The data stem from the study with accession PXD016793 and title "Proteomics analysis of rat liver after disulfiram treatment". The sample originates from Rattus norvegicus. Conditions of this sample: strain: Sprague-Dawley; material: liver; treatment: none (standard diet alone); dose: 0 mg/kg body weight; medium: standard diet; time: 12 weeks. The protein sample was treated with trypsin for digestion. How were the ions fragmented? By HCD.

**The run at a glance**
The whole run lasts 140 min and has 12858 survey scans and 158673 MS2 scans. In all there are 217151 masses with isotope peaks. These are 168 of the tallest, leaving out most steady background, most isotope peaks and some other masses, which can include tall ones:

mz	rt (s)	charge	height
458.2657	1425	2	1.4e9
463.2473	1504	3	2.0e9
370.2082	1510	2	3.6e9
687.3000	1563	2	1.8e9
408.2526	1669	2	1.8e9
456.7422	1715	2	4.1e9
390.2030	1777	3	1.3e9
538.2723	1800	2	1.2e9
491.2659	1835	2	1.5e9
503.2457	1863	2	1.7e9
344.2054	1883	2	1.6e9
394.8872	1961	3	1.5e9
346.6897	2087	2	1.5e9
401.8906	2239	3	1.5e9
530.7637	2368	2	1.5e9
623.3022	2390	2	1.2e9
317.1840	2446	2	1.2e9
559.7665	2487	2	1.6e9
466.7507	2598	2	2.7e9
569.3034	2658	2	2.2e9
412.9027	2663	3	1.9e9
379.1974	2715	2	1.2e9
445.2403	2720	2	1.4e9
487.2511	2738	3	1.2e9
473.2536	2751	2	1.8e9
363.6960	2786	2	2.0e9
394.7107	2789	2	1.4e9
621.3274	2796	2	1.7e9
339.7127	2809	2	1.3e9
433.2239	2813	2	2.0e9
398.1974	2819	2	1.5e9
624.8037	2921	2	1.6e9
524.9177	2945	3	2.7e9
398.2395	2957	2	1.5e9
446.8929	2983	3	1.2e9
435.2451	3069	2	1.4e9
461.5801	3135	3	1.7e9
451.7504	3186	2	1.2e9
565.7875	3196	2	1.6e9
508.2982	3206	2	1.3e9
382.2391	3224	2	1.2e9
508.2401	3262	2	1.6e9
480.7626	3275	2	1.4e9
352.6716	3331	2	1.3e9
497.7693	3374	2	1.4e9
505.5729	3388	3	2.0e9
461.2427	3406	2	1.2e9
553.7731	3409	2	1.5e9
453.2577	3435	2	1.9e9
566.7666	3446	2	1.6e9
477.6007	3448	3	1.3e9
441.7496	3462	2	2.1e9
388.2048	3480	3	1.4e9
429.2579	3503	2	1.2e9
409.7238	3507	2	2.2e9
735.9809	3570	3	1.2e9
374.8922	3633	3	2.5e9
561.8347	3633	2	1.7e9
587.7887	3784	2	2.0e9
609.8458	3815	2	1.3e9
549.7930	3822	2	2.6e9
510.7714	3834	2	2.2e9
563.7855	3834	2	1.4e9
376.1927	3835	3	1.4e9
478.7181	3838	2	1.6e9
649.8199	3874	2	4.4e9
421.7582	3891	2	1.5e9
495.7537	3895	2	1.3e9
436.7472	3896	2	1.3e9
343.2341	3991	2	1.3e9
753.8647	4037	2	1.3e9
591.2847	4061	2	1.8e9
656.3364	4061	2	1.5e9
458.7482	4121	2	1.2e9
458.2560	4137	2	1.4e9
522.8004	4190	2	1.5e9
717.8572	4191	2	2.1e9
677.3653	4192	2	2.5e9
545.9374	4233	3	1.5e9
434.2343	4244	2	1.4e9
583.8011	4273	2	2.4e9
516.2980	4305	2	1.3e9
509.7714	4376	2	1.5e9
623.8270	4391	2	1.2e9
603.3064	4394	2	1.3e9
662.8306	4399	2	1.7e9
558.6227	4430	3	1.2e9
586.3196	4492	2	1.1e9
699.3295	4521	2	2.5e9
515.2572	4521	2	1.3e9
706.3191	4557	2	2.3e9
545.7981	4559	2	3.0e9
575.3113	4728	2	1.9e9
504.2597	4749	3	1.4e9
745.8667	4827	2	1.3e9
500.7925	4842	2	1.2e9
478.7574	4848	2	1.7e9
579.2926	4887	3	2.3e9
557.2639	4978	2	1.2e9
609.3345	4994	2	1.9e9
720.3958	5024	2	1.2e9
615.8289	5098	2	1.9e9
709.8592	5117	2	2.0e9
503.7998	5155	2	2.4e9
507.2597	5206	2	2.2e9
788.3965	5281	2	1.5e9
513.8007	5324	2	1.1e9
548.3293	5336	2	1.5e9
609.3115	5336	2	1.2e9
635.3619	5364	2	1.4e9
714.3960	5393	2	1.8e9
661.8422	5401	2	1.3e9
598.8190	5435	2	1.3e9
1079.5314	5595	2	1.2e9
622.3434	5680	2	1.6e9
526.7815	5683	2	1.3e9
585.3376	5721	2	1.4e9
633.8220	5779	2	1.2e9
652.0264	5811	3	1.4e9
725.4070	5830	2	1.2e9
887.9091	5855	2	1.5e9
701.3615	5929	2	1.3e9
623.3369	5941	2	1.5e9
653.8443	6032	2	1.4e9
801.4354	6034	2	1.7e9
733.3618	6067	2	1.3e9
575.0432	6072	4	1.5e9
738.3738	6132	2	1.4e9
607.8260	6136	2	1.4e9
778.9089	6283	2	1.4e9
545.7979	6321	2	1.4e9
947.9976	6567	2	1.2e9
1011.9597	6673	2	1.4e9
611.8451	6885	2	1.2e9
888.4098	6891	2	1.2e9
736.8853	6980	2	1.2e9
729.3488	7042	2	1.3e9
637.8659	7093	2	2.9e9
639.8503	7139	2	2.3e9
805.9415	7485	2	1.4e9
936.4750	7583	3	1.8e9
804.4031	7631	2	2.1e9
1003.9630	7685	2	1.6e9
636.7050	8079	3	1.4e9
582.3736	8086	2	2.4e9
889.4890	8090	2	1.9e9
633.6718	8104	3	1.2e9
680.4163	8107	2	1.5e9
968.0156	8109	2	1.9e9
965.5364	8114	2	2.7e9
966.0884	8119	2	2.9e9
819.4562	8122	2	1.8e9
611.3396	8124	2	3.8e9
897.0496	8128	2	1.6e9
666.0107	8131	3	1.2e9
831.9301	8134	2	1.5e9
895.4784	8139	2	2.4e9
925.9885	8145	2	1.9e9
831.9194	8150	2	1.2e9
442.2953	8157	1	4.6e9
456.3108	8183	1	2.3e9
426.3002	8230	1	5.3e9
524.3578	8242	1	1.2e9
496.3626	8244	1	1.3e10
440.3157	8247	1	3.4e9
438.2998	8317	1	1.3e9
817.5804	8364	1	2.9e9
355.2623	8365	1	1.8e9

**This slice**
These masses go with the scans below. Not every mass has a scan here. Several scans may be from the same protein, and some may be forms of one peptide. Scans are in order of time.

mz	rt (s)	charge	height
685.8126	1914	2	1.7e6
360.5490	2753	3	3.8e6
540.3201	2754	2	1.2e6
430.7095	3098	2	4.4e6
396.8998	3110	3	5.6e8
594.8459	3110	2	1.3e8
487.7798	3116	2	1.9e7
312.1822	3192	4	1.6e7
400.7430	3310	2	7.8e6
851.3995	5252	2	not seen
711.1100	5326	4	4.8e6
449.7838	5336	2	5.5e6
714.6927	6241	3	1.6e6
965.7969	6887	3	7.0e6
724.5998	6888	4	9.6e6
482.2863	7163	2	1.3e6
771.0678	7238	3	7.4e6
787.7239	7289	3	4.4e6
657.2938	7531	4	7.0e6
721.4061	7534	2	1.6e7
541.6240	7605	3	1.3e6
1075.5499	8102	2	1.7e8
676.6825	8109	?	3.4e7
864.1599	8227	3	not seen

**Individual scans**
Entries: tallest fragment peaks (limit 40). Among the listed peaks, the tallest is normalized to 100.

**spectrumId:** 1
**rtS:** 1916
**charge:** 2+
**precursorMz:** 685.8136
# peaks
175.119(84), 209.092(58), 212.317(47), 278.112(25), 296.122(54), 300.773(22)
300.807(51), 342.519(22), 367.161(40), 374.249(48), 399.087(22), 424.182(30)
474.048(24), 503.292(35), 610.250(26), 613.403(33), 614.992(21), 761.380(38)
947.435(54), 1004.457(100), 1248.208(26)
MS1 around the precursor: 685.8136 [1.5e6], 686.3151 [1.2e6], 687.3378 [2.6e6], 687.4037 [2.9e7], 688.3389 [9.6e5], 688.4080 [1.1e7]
Rank 1: [-17.0265]-QPSAGGEEEEKAR (firm)
From: Cell cycle and apoptosis regulator 2 (Ccar2, F1LM55)
Fragment assignments: 1004.457 y_9, 175.119 y_1, 209.092 b_2, 296.122 b_3, 947.435 y_8, 374.249 y_3, 367.161 b_4, 761.380 y_6, 503.292 y_4, 424.182 b_5, 610.250 b_7, 278.112 b_3-18

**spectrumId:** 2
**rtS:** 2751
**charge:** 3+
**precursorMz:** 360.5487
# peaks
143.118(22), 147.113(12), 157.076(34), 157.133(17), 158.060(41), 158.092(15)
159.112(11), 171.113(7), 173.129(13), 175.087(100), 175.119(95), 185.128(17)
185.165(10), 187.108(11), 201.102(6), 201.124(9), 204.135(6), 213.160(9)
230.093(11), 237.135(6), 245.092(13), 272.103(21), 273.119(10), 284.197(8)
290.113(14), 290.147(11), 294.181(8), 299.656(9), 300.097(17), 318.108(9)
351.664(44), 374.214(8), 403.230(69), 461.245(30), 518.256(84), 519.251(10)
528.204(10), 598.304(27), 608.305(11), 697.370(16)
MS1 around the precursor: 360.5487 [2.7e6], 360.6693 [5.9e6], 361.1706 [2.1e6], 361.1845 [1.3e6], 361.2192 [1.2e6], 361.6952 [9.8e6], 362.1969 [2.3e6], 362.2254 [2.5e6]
Rank 1: VALVVHSGAAR (firm)
From: Syntaxin-4 (Stx4, Q08850)
Fragment assignments: 175.119 y_1, 461.245 y_5, 598.304 y_6, 143.118 a_2, 697.370 y_7, 158.092 y_1-17, 299.656 y_6(2+), 284.197 b_3, 374.214 y_4, 171.113 b_2

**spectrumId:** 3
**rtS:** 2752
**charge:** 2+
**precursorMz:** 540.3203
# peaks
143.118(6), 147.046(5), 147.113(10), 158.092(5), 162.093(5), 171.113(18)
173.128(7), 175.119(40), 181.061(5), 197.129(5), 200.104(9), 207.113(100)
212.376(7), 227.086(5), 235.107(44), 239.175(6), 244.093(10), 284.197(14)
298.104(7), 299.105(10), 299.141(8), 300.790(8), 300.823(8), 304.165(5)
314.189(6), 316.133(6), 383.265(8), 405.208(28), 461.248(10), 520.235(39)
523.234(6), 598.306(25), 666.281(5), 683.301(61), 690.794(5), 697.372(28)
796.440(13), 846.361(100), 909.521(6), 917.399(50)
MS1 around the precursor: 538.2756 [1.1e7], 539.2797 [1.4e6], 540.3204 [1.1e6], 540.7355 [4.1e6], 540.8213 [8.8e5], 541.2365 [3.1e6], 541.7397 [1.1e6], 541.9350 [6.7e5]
The same neutral mass as scan 2, in a different charge state and at about the same time. Shared peaks include scan 2's b_2, b_3, y_1, y_5, y_6 and y_7.
Rank 1: VALVVHSGAAR (firm)
From: Syntaxin-4 (Stx4, Q08850)
Fragment assignments: 175.119 y_1, 697.372 y_7, 598.306 y_6, 171.113 b_2, 284.197 b_3, 796.440 y_8, 461.248 y_5, 200.104 int(GAA), 383.265 b_4, 143.118 a_2, 909.521 y_9, 158.092 y_1-17

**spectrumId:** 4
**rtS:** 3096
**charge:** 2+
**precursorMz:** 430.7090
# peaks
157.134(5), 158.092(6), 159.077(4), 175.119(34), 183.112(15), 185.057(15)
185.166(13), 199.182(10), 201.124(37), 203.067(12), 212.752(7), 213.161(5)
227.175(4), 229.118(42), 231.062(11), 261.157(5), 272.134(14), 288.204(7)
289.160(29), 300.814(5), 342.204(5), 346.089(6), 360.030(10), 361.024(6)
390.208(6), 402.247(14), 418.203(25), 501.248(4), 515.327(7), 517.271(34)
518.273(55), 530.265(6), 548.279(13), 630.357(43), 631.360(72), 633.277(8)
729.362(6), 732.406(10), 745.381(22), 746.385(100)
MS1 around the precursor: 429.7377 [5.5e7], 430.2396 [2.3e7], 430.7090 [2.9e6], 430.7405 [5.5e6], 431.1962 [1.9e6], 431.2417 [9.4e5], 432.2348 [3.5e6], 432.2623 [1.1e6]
Rank 1: DDDLNLR (good)
From: Collagen alpha-2(VI) chain (Col6a2, A6JKC0)
Fragment assignments: 630.357 y_5, 175.119 y_1, 745.381 y_6, 402.247 y_3, 203.067 a_2, 231.062 b_2, 515.327 y_4, 288.204 y_2, 346.089 b_3, 158.092 y_1-17

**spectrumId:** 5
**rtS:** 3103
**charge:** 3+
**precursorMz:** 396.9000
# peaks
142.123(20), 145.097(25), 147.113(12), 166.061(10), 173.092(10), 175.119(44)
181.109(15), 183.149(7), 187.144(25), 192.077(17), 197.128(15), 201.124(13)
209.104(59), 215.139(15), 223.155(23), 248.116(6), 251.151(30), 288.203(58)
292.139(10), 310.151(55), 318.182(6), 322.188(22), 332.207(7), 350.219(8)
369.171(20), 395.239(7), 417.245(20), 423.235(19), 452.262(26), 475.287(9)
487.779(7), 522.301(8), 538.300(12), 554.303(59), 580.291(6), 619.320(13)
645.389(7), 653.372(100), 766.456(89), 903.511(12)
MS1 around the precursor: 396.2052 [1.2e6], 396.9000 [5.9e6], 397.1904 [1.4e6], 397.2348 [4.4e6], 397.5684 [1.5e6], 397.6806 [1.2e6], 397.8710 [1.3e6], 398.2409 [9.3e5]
Rank 1: ITAHLVHELR (firm)
From: 3-ketoacyl-CoA thiolase, mitochondrial (Acaa2, P13437)
Fragment assignments: 653.372 y_5, 766.456 y_6, 209.104 int(AH), 554.303 y_4, 288.203 y_2, 310.151 int(TAH), 175.119 y_1, 251.151 int(HL), 452.262 y_7(2+), 187.144 a_2, 145.097 int(TA-28), 223.155 int(HL-28), 322.188 int(AHL), 417.245 y_3, 423.235 b_4, 197.128 b_2-18, 181.109 int(AH-28), 215.139 b_2, 538.300 y_9(2+), 903.511 y_7, 292.139 int(TAH-18), 173.092 int(TA), 350.219 int(HLV), 395.239 a_4, 487.779 y_8(2+), 318.182 y_5-18(2+)

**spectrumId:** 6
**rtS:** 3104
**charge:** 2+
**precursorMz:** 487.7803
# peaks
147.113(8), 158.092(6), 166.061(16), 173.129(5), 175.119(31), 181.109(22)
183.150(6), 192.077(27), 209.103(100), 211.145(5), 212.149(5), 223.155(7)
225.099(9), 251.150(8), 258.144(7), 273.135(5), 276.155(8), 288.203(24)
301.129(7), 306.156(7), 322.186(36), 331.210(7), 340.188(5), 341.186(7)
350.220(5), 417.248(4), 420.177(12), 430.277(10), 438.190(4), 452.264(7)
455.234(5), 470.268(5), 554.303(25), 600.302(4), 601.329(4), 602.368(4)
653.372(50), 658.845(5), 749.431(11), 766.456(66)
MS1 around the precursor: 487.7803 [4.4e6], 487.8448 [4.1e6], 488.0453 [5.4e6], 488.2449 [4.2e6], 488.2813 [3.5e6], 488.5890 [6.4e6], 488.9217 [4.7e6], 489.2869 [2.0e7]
Compared with scan 5, this peptide measures about 214.13 Da lighter. Recurring here: that scan's y_1, y_2, y_3, y_4, y_5, y_6 and y_7(2+). Moved by the same mass: that scan's b_4 to 209.103 (b_2 here).
Rank 1: AHLVHELR (firm)
From: 3-ketoacyl-CoA thiolase, mitochondrial (Acaa2, P13437)
Fragment assignments: 209.103 b_2, 766.456 y_6, 653.372 y_5, 322.186 b_3, 175.119 y_1, 554.303 y_4, 288.203 y_2, 181.109 a_2, 749.431 y_6-17, 251.150 int(HL), 223.155 int(HL-28), 452.264 y_7(2+), 158.092 y_1-17, 350.220 int(HLV), 417.248 y_3

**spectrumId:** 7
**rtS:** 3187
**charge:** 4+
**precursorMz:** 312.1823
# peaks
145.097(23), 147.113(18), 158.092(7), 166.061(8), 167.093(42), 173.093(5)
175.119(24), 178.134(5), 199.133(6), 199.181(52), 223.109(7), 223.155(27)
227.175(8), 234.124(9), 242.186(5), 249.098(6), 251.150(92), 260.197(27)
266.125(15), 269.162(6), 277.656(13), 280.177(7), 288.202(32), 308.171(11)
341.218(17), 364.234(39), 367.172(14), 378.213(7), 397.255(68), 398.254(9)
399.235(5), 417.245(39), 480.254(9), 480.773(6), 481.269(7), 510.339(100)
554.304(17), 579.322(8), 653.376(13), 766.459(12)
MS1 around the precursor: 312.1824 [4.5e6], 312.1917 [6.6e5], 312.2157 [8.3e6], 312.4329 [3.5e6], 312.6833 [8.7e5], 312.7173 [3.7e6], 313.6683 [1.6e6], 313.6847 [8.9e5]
Compared with scan 5, this peptide measures about 57.02 Da heavier. Recurring here: that scan's y_1, y_2, y_3, y_4, y_5 and y_6. Shifted by that mass, divided by the ion's charge: scan 5's b_4 to 480.254, y_7(2+) to 480.773.
Rank 1: ITAH[+57.0215]LVHELR (fair); or [+57.0215]-ITAHLVHELR (speculative)
These differ only in where the modification sits.
From: 3-ketoacyl-CoA thiolase, mitochondrial (Acaa2, P13437)
Fragment assignments, taking the likeliest candidate: 417.245 y_3, 288.202 y_2, 175.119 y_1, 554.304 y_4, 367.172 int(TAH[+57.0215]), 653.376 y_5, 277.656 y_4(2+), 766.459 y_6, 480.254 b_4, 378.213 y_9(3+), 158.092 y_1-17, 480.773 y_7(2+), 399.235 y_3-18

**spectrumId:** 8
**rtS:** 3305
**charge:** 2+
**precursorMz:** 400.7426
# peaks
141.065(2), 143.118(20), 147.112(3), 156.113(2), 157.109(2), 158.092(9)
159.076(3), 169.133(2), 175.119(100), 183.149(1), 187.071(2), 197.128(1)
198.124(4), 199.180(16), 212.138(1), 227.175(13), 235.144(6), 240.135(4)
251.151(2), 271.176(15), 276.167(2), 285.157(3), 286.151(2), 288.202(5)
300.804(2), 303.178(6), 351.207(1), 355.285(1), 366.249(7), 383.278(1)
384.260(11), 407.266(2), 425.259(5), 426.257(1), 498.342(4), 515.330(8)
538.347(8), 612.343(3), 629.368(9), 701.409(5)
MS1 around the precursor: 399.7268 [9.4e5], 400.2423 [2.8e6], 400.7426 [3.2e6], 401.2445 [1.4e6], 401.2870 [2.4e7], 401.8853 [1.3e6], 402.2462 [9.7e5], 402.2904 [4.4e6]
Rank 1: no reliable match

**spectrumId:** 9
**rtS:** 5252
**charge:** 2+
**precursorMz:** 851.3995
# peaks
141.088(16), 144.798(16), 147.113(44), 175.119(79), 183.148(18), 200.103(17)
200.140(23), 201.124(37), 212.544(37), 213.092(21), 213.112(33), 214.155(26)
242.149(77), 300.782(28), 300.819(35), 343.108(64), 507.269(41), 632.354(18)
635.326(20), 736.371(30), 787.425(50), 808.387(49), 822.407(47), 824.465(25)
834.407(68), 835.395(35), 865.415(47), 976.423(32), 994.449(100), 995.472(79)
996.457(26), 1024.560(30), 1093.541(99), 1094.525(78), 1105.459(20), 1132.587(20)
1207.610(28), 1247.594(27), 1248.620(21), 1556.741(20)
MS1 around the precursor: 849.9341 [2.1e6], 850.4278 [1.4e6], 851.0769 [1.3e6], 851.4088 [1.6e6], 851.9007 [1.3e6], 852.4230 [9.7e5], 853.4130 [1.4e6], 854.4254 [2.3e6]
Rank 1: not identified

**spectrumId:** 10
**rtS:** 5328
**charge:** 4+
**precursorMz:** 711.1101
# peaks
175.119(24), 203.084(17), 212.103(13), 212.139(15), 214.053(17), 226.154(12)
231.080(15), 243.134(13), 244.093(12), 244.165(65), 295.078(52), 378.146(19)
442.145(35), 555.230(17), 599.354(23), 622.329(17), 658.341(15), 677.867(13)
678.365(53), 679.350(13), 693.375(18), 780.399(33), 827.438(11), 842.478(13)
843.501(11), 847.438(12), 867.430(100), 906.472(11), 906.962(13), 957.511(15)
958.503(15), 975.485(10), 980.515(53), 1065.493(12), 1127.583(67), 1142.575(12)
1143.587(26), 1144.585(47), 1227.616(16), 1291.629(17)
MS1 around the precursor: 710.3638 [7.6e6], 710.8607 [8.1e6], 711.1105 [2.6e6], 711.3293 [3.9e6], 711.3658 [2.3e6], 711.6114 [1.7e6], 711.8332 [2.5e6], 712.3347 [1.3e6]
Rank 1: VSKDEVQNEGTAAEADSPLKEDGLLPK at M+1 (tentative)
From: Cell cycle and apoptosis regulator 2 (Ccar2, F1LM55), if the peptide is right
Fragment assignments: 244.165 y_2, 658.341 b_6, 226.154 y_2-18, 906.472 y_18(2+), 827.438 y_16(2+)

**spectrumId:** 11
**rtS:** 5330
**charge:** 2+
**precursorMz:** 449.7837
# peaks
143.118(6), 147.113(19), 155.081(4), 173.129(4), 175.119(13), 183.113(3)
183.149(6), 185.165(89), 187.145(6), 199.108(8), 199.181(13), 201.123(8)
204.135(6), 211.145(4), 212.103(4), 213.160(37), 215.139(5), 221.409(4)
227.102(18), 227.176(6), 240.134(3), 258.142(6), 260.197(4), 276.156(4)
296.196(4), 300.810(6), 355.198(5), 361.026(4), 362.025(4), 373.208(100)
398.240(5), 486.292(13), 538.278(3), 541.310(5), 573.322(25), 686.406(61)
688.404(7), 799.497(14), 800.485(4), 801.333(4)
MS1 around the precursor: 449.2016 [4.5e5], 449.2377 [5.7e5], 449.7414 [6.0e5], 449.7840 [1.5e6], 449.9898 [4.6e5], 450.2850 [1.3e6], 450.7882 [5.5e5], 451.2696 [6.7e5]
Rank 1: VLLSLPEK (firm)
From: Cell cycle and apoptosis regulator 2 (Ccar2, F1LM55)
Fragment assignments: 373.208 y_3, 185.165 a_2, 686.406 y_6, 213.160 b_2, 573.322 y_5, 147.113 y_1, 227.102 int(PE), 799.497 y_7, 199.181 int(LL-28), 486.292 y_4, 199.108 int(PE-28), 201.123 int(LS), 183.149 int(LP-28), 227.176 int(LL), 258.142 y_2-18, 355.198 y_3-18, 173.129 int(LS-28), 211.145 int(LP), 276.156 y_2, 183.113 int(LS-18)

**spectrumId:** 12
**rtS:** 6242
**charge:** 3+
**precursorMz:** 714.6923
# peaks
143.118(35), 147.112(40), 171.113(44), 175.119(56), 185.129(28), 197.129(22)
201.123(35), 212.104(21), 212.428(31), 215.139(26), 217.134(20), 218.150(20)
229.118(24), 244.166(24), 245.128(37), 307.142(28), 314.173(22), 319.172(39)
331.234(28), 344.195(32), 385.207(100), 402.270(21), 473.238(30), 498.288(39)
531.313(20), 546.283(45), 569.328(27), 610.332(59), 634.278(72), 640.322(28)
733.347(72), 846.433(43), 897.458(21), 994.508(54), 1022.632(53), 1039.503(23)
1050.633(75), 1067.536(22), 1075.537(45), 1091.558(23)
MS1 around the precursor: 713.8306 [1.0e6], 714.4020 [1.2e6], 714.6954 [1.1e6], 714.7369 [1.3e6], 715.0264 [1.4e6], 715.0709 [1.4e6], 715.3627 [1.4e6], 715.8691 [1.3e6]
Rank 1: ERPNLPC[+57.0215]TVTQLVAEDGSR (good)
From: TraB domain containing (Trabd, A0ABK0M1Y9)
Fragment assignments: 733.347 y_7, 634.278 y_6, 610.332 b_5, 175.119 y_1, 1075.537 y_10, 846.433 y_8, 319.172 y_3, 245.128 y_2-17, 1067.536 b_9

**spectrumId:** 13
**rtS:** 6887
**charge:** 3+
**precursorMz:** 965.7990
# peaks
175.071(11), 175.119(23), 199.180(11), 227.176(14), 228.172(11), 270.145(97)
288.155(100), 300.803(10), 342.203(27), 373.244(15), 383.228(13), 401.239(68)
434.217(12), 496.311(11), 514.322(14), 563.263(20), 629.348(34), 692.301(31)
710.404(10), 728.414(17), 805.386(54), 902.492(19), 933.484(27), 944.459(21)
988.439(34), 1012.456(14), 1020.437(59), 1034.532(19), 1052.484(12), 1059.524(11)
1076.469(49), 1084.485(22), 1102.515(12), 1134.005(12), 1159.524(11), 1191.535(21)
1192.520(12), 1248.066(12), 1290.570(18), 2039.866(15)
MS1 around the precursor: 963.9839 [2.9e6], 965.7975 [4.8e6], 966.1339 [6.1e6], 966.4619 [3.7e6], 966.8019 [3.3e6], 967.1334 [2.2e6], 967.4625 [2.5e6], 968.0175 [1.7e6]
Rank 1: SSILLDVKPWDDETDM[+15.9949]TKLEEC[+57.0215]VR (firm)
From: Elongation factor 1-beta (Eef1b2, A6IPG1)
Fragment assignments: 288.155 b_3, 270.145 b_3-18, 401.239 b_4, 1020.437 y_16(2+), 805.386 y_6, 629.348 b_6, 988.439 y_16-64(2+), 692.301 y_5, 342.203 int(LLD), 933.484 y_7, 175.119 y_1, 1084.485 y_17(2+), 944.459 prec-64(3+), 1191.535 y_19(2+), 563.263 y_4, 1034.532 y_8, 728.414 b_7, 373.244 a_4, 2039.866 y_16, 227.176 int(IL), 514.322 b_5, 383.228 b_4-18, 1052.484 y_17-64(2+), 1248.066 y_20(2+), 434.217 y_3, 1134.005 y_18(2+), 199.180 int(IL-28), 228.172 int(VK), 175.071 b_2, 496.311 b_5-18, 710.404 b_7-18

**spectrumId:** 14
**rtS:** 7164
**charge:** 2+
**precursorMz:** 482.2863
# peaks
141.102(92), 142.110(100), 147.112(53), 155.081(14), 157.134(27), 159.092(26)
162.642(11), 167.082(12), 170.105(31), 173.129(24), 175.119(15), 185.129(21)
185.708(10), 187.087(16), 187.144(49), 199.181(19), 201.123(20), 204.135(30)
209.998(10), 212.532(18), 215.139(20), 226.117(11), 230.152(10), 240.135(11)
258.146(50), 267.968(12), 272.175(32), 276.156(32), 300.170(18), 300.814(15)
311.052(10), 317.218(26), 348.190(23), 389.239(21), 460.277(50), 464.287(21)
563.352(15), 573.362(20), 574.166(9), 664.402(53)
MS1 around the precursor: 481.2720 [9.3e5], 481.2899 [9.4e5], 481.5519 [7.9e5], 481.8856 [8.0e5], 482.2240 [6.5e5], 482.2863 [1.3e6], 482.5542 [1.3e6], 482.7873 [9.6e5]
Rank 1: LWTVFLGK (firm)
From: Transmembrane protease serine 6 (Tmprss6, A6HSK7)
Fragment assignments: 664.402 y_6, 147.112 y_1, 272.175 a_2, 204.135 y_2, 317.218 y_3, 159.092 imm(W), 348.190 int(TVF), 464.287 y_4, 300.170 b_2, 563.352 y_5

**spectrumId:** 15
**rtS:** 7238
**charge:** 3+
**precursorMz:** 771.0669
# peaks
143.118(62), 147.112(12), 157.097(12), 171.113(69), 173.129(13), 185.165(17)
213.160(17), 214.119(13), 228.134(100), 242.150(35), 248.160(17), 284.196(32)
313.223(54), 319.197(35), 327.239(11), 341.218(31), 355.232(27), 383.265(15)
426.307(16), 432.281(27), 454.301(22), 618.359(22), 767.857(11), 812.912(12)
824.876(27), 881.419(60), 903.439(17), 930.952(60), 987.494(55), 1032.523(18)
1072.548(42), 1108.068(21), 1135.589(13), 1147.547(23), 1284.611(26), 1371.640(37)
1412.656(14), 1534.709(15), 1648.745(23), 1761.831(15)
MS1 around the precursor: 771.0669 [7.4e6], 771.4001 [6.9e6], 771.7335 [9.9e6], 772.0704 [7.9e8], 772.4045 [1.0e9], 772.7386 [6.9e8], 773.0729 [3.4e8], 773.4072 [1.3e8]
Rank 1: GVVNFAVVITDGHVTGNPC[+57.0215]GGIK (tentative)
From: Collagen alpha-2(VI) chain (Col6a2, A6JKC0), if the peptide is right
Fragment assignments: 903.439 y_9, 1412.656 y_14, 147.112 y_1, 812.912 y_16(2+), 157.097 b_2

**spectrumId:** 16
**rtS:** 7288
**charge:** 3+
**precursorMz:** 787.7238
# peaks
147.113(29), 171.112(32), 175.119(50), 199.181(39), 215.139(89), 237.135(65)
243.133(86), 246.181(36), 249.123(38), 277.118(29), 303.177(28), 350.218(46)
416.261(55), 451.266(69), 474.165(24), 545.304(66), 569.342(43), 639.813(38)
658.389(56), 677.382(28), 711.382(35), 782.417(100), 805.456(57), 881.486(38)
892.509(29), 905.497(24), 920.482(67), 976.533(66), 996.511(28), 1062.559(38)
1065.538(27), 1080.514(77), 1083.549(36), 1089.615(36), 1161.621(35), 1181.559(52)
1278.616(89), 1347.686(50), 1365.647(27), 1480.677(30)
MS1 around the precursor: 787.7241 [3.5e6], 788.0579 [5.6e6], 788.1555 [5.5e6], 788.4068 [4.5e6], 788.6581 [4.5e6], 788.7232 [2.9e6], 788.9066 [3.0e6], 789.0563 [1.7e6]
Rank 1: VHLTPYAVDSPTC[+57.0215]DFLELQR (firm)
From: Cell cycle and apoptosis regulator 2 (Ccar2, F1LM55)
Fragment assignments: 782.417 b_7, 215.139 int(LT), 1278.616 y_10, 1080.514 y_8, 451.266 b_4, 920.482 y_7, 545.304 y_4, 237.135 b_2, 805.456 y_6, 658.389 y_5, 416.261 y_3, 1181.559 y_9, 175.119 y_1, 350.218 b_3, 881.486 b_8, 639.813 y_10(2+), 1083.549 b_10, 711.382 b_6, 171.112 int(AV), 1480.677 y_12, 303.177 y_2, 996.511 b_9, 1065.538 b_10-18, 1365.647 y_11, 474.165 int(PTC[+57.0215]D)
Probably mixed in: IEFEGQSVDFVDPNKQNLIAEVSTKDVK, 4+, precursor 788.16. Ions: 147.113 y_1, 243.133 b_2, 246.181 y_2, 677.382 y_6, 905.497 y_8, 976.533 y_9, 1089.615 y_10

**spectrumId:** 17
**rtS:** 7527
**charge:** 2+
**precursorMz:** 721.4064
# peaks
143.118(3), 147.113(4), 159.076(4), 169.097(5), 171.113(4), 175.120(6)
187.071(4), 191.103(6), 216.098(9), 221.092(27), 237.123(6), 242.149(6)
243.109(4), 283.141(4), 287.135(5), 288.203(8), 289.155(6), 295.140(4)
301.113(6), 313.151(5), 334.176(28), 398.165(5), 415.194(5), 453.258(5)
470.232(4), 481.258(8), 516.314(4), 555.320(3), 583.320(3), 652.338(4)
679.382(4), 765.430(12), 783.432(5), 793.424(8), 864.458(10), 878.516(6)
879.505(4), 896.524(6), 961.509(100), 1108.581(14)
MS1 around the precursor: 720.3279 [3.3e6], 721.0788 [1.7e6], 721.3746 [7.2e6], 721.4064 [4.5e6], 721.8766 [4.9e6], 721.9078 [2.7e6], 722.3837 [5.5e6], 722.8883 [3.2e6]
Rank 1: IGGGQGISLIIQNTA (good)
From: 3-ketoacyl-CoA thiolase, mitochondrial (Acaa2, P13437)
Fragment assignments: 765.430 b_9-18, 878.516 b_10-18, 896.524 b_10, 191.103 y_2, 415.194 y_4-18, 783.432 b_9, 287.135 y_3-18, 171.113 b_2, 470.232 b_6, 879.505 b_10-17, 652.338 b_8-18, 143.118 a_2, 583.320 b_7

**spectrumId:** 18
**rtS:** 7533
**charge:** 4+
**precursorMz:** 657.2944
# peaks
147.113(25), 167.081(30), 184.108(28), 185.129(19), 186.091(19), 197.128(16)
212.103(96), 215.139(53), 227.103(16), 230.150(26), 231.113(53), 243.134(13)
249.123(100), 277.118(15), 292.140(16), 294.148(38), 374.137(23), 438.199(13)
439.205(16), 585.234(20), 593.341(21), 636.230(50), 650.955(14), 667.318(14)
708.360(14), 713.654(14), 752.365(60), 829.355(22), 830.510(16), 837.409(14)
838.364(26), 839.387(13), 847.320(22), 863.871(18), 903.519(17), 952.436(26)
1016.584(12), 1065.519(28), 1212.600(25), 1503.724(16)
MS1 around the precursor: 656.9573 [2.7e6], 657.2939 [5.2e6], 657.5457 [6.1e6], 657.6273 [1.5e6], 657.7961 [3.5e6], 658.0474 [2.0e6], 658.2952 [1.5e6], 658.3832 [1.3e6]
Rank 1: no peptide assigned

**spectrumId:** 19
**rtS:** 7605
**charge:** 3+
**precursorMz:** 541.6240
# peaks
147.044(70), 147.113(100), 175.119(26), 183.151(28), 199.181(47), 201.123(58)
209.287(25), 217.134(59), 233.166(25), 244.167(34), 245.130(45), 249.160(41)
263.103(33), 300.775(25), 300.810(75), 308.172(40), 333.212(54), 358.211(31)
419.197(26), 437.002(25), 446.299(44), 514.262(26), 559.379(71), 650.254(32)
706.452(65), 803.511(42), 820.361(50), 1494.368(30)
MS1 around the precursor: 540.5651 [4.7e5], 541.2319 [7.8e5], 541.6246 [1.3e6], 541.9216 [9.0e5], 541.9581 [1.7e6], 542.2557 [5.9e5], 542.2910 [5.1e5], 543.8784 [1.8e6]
Rank 1: GLHSFYDPFLLSVK (firm)
From: Transmembrane protease serine 6 (Tmprss6, A6HSK7)
Fragment assignments: 147.113 y_1, 559.379 y_5, 706.452 y_6, 333.212 y_3, 820.361 b_7, 446.299 y_4, 803.511 y_7, 308.172 b_3, 358.211 int(PFL)

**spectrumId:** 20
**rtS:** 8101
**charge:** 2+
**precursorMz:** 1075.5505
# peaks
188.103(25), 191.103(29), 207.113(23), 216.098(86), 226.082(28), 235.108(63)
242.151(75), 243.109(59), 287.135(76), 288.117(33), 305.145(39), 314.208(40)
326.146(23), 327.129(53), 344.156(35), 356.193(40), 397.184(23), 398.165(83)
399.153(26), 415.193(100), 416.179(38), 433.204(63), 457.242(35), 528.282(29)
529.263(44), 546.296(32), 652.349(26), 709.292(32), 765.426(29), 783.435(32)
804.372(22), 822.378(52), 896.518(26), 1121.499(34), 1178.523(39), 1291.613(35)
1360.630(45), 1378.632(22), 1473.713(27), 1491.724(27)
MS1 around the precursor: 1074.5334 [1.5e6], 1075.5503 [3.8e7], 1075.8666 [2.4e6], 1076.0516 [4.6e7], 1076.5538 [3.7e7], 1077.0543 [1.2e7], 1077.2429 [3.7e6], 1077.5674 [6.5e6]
Compared with scan 17, this peptide measures about 708.29 Da heavier. Recurring here: scan 17's y_2. Shifted by that mass: that scan's b_6 to 1178.523 (b_13 here), b_7 to 1291.613 (b_14 here), b_9 to 1491.724 (b_16 here).
Rank 1: YAVGSAC[+57.0215]IGGGQGISLIIQNTA (firm)
From: 3-ketoacyl-CoA thiolase, mitochondrial (Acaa2, P13437)
Fragment assignments: 415.193 y_4-18, 216.098 int(NT), 287.135 y_3-18, 242.151 int(IQ), 235.108 b_2, 433.204 y_4, 243.109 int(QN), 822.378 b_8, 1360.630 b_15-18, 529.263 y_5-17, 314.208 int(ISL), 356.193 int(IQN), 305.145 y_3, 1178.523 b_13, 416.179 y_4-17, 344.156 int(QNT), 1291.613 b_14, 457.242 int(IQNT), 1121.499 b_12, 288.117 y_3-17, 709.292 b_7, 546.296 y_5, 191.103 y_2, 528.282 y_5-18, 1491.724 b_16, 1473.713 b_16-18, 188.103 int(NT-28), 326.146 int(QNT-18), 207.113 a_2, 1378.632 b_15, 804.372 b_8-18

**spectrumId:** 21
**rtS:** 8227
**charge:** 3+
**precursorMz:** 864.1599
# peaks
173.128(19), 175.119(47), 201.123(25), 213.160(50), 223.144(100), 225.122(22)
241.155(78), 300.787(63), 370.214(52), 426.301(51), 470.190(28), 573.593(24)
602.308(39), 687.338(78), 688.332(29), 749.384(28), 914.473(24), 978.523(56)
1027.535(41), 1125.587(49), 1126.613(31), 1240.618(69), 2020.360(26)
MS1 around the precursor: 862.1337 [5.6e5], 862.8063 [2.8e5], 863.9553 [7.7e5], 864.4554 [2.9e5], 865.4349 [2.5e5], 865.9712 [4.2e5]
Rank 1: unassigned

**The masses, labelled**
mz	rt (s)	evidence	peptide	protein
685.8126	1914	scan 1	[-17.0265]-QPSAGGEEEEKAR	Ccar2
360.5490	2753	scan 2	VALVVHSGAAR	Stx4
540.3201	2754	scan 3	VALVVHSGAAR	Stx4
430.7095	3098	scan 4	DDDLNLR	Col6a2
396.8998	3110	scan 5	ITAHLVHELR	Acaa2
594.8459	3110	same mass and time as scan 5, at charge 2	ITAHLVHELR	Acaa2
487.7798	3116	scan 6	AHLVHELR	Acaa2
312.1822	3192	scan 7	ITAH[+57.0215]LVHELR (site uncertain)	Acaa2
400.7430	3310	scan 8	not assigned	-
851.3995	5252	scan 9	not assigned	-
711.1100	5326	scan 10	VSKDEVQNEGTAAEADSPLKEDGLLPK at M+1 (uncertain)	Ccar2, if the peptide is right
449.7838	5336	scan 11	VLLSLPEK	Ccar2
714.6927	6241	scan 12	ERPNLPC[+57.0215]TVTQLVAEDGSR	Trabd
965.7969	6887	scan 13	SSILLDVKPWDDETDM[+15.9949]TKLEEC[+57.0215]VR	Eef1b2
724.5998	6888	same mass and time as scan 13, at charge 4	SSILLDVKPWDDETDM[+15.9949]TKLEEC[+57.0215]VR	Eef1b2
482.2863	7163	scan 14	LWTVFLGK	Tmprss6
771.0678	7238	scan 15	GVVNFAVVITDGHVTGNPC[+57.0215]GGIK (uncertain)	Col6a2, if the peptide is right
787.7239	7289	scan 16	VHLTPYAVDSPTC[+57.0215]DFLELQR	Ccar2
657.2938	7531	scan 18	not assigned	-
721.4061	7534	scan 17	IGGGQGISLIIQNTA	Acaa2
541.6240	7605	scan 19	GLHSFYDPFLLSVK	Tmprss6
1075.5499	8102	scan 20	YAVGSAC[+57.0215]IGGGQGISLIIQNTA	Acaa2
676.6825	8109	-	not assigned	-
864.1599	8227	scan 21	not assigned	-

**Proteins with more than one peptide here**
- Scans 1, 11 and 16: 3 peptides of Cell cycle and apoptosis regulator 2 (Ccar2, F1LM55). These scans cover residues 226-245, 558-565 and 623-635 of its 922 residues. Scan 10 may belong here too.
- Scans 5, 6, 7, 17 and 20: 4 peptides of 3-ketoacyl-CoA thiolase, mitochondrial (Acaa2, P13437). These scans cover residues 361-370 and 376-397 of its 397 residues.
- Scans 14 and 19: 2 peptides of Transmembrane protease serine 6 (Tmprss6, A6HSK7). These scans cover residues 315-328 and 629-636 of its 811 residues.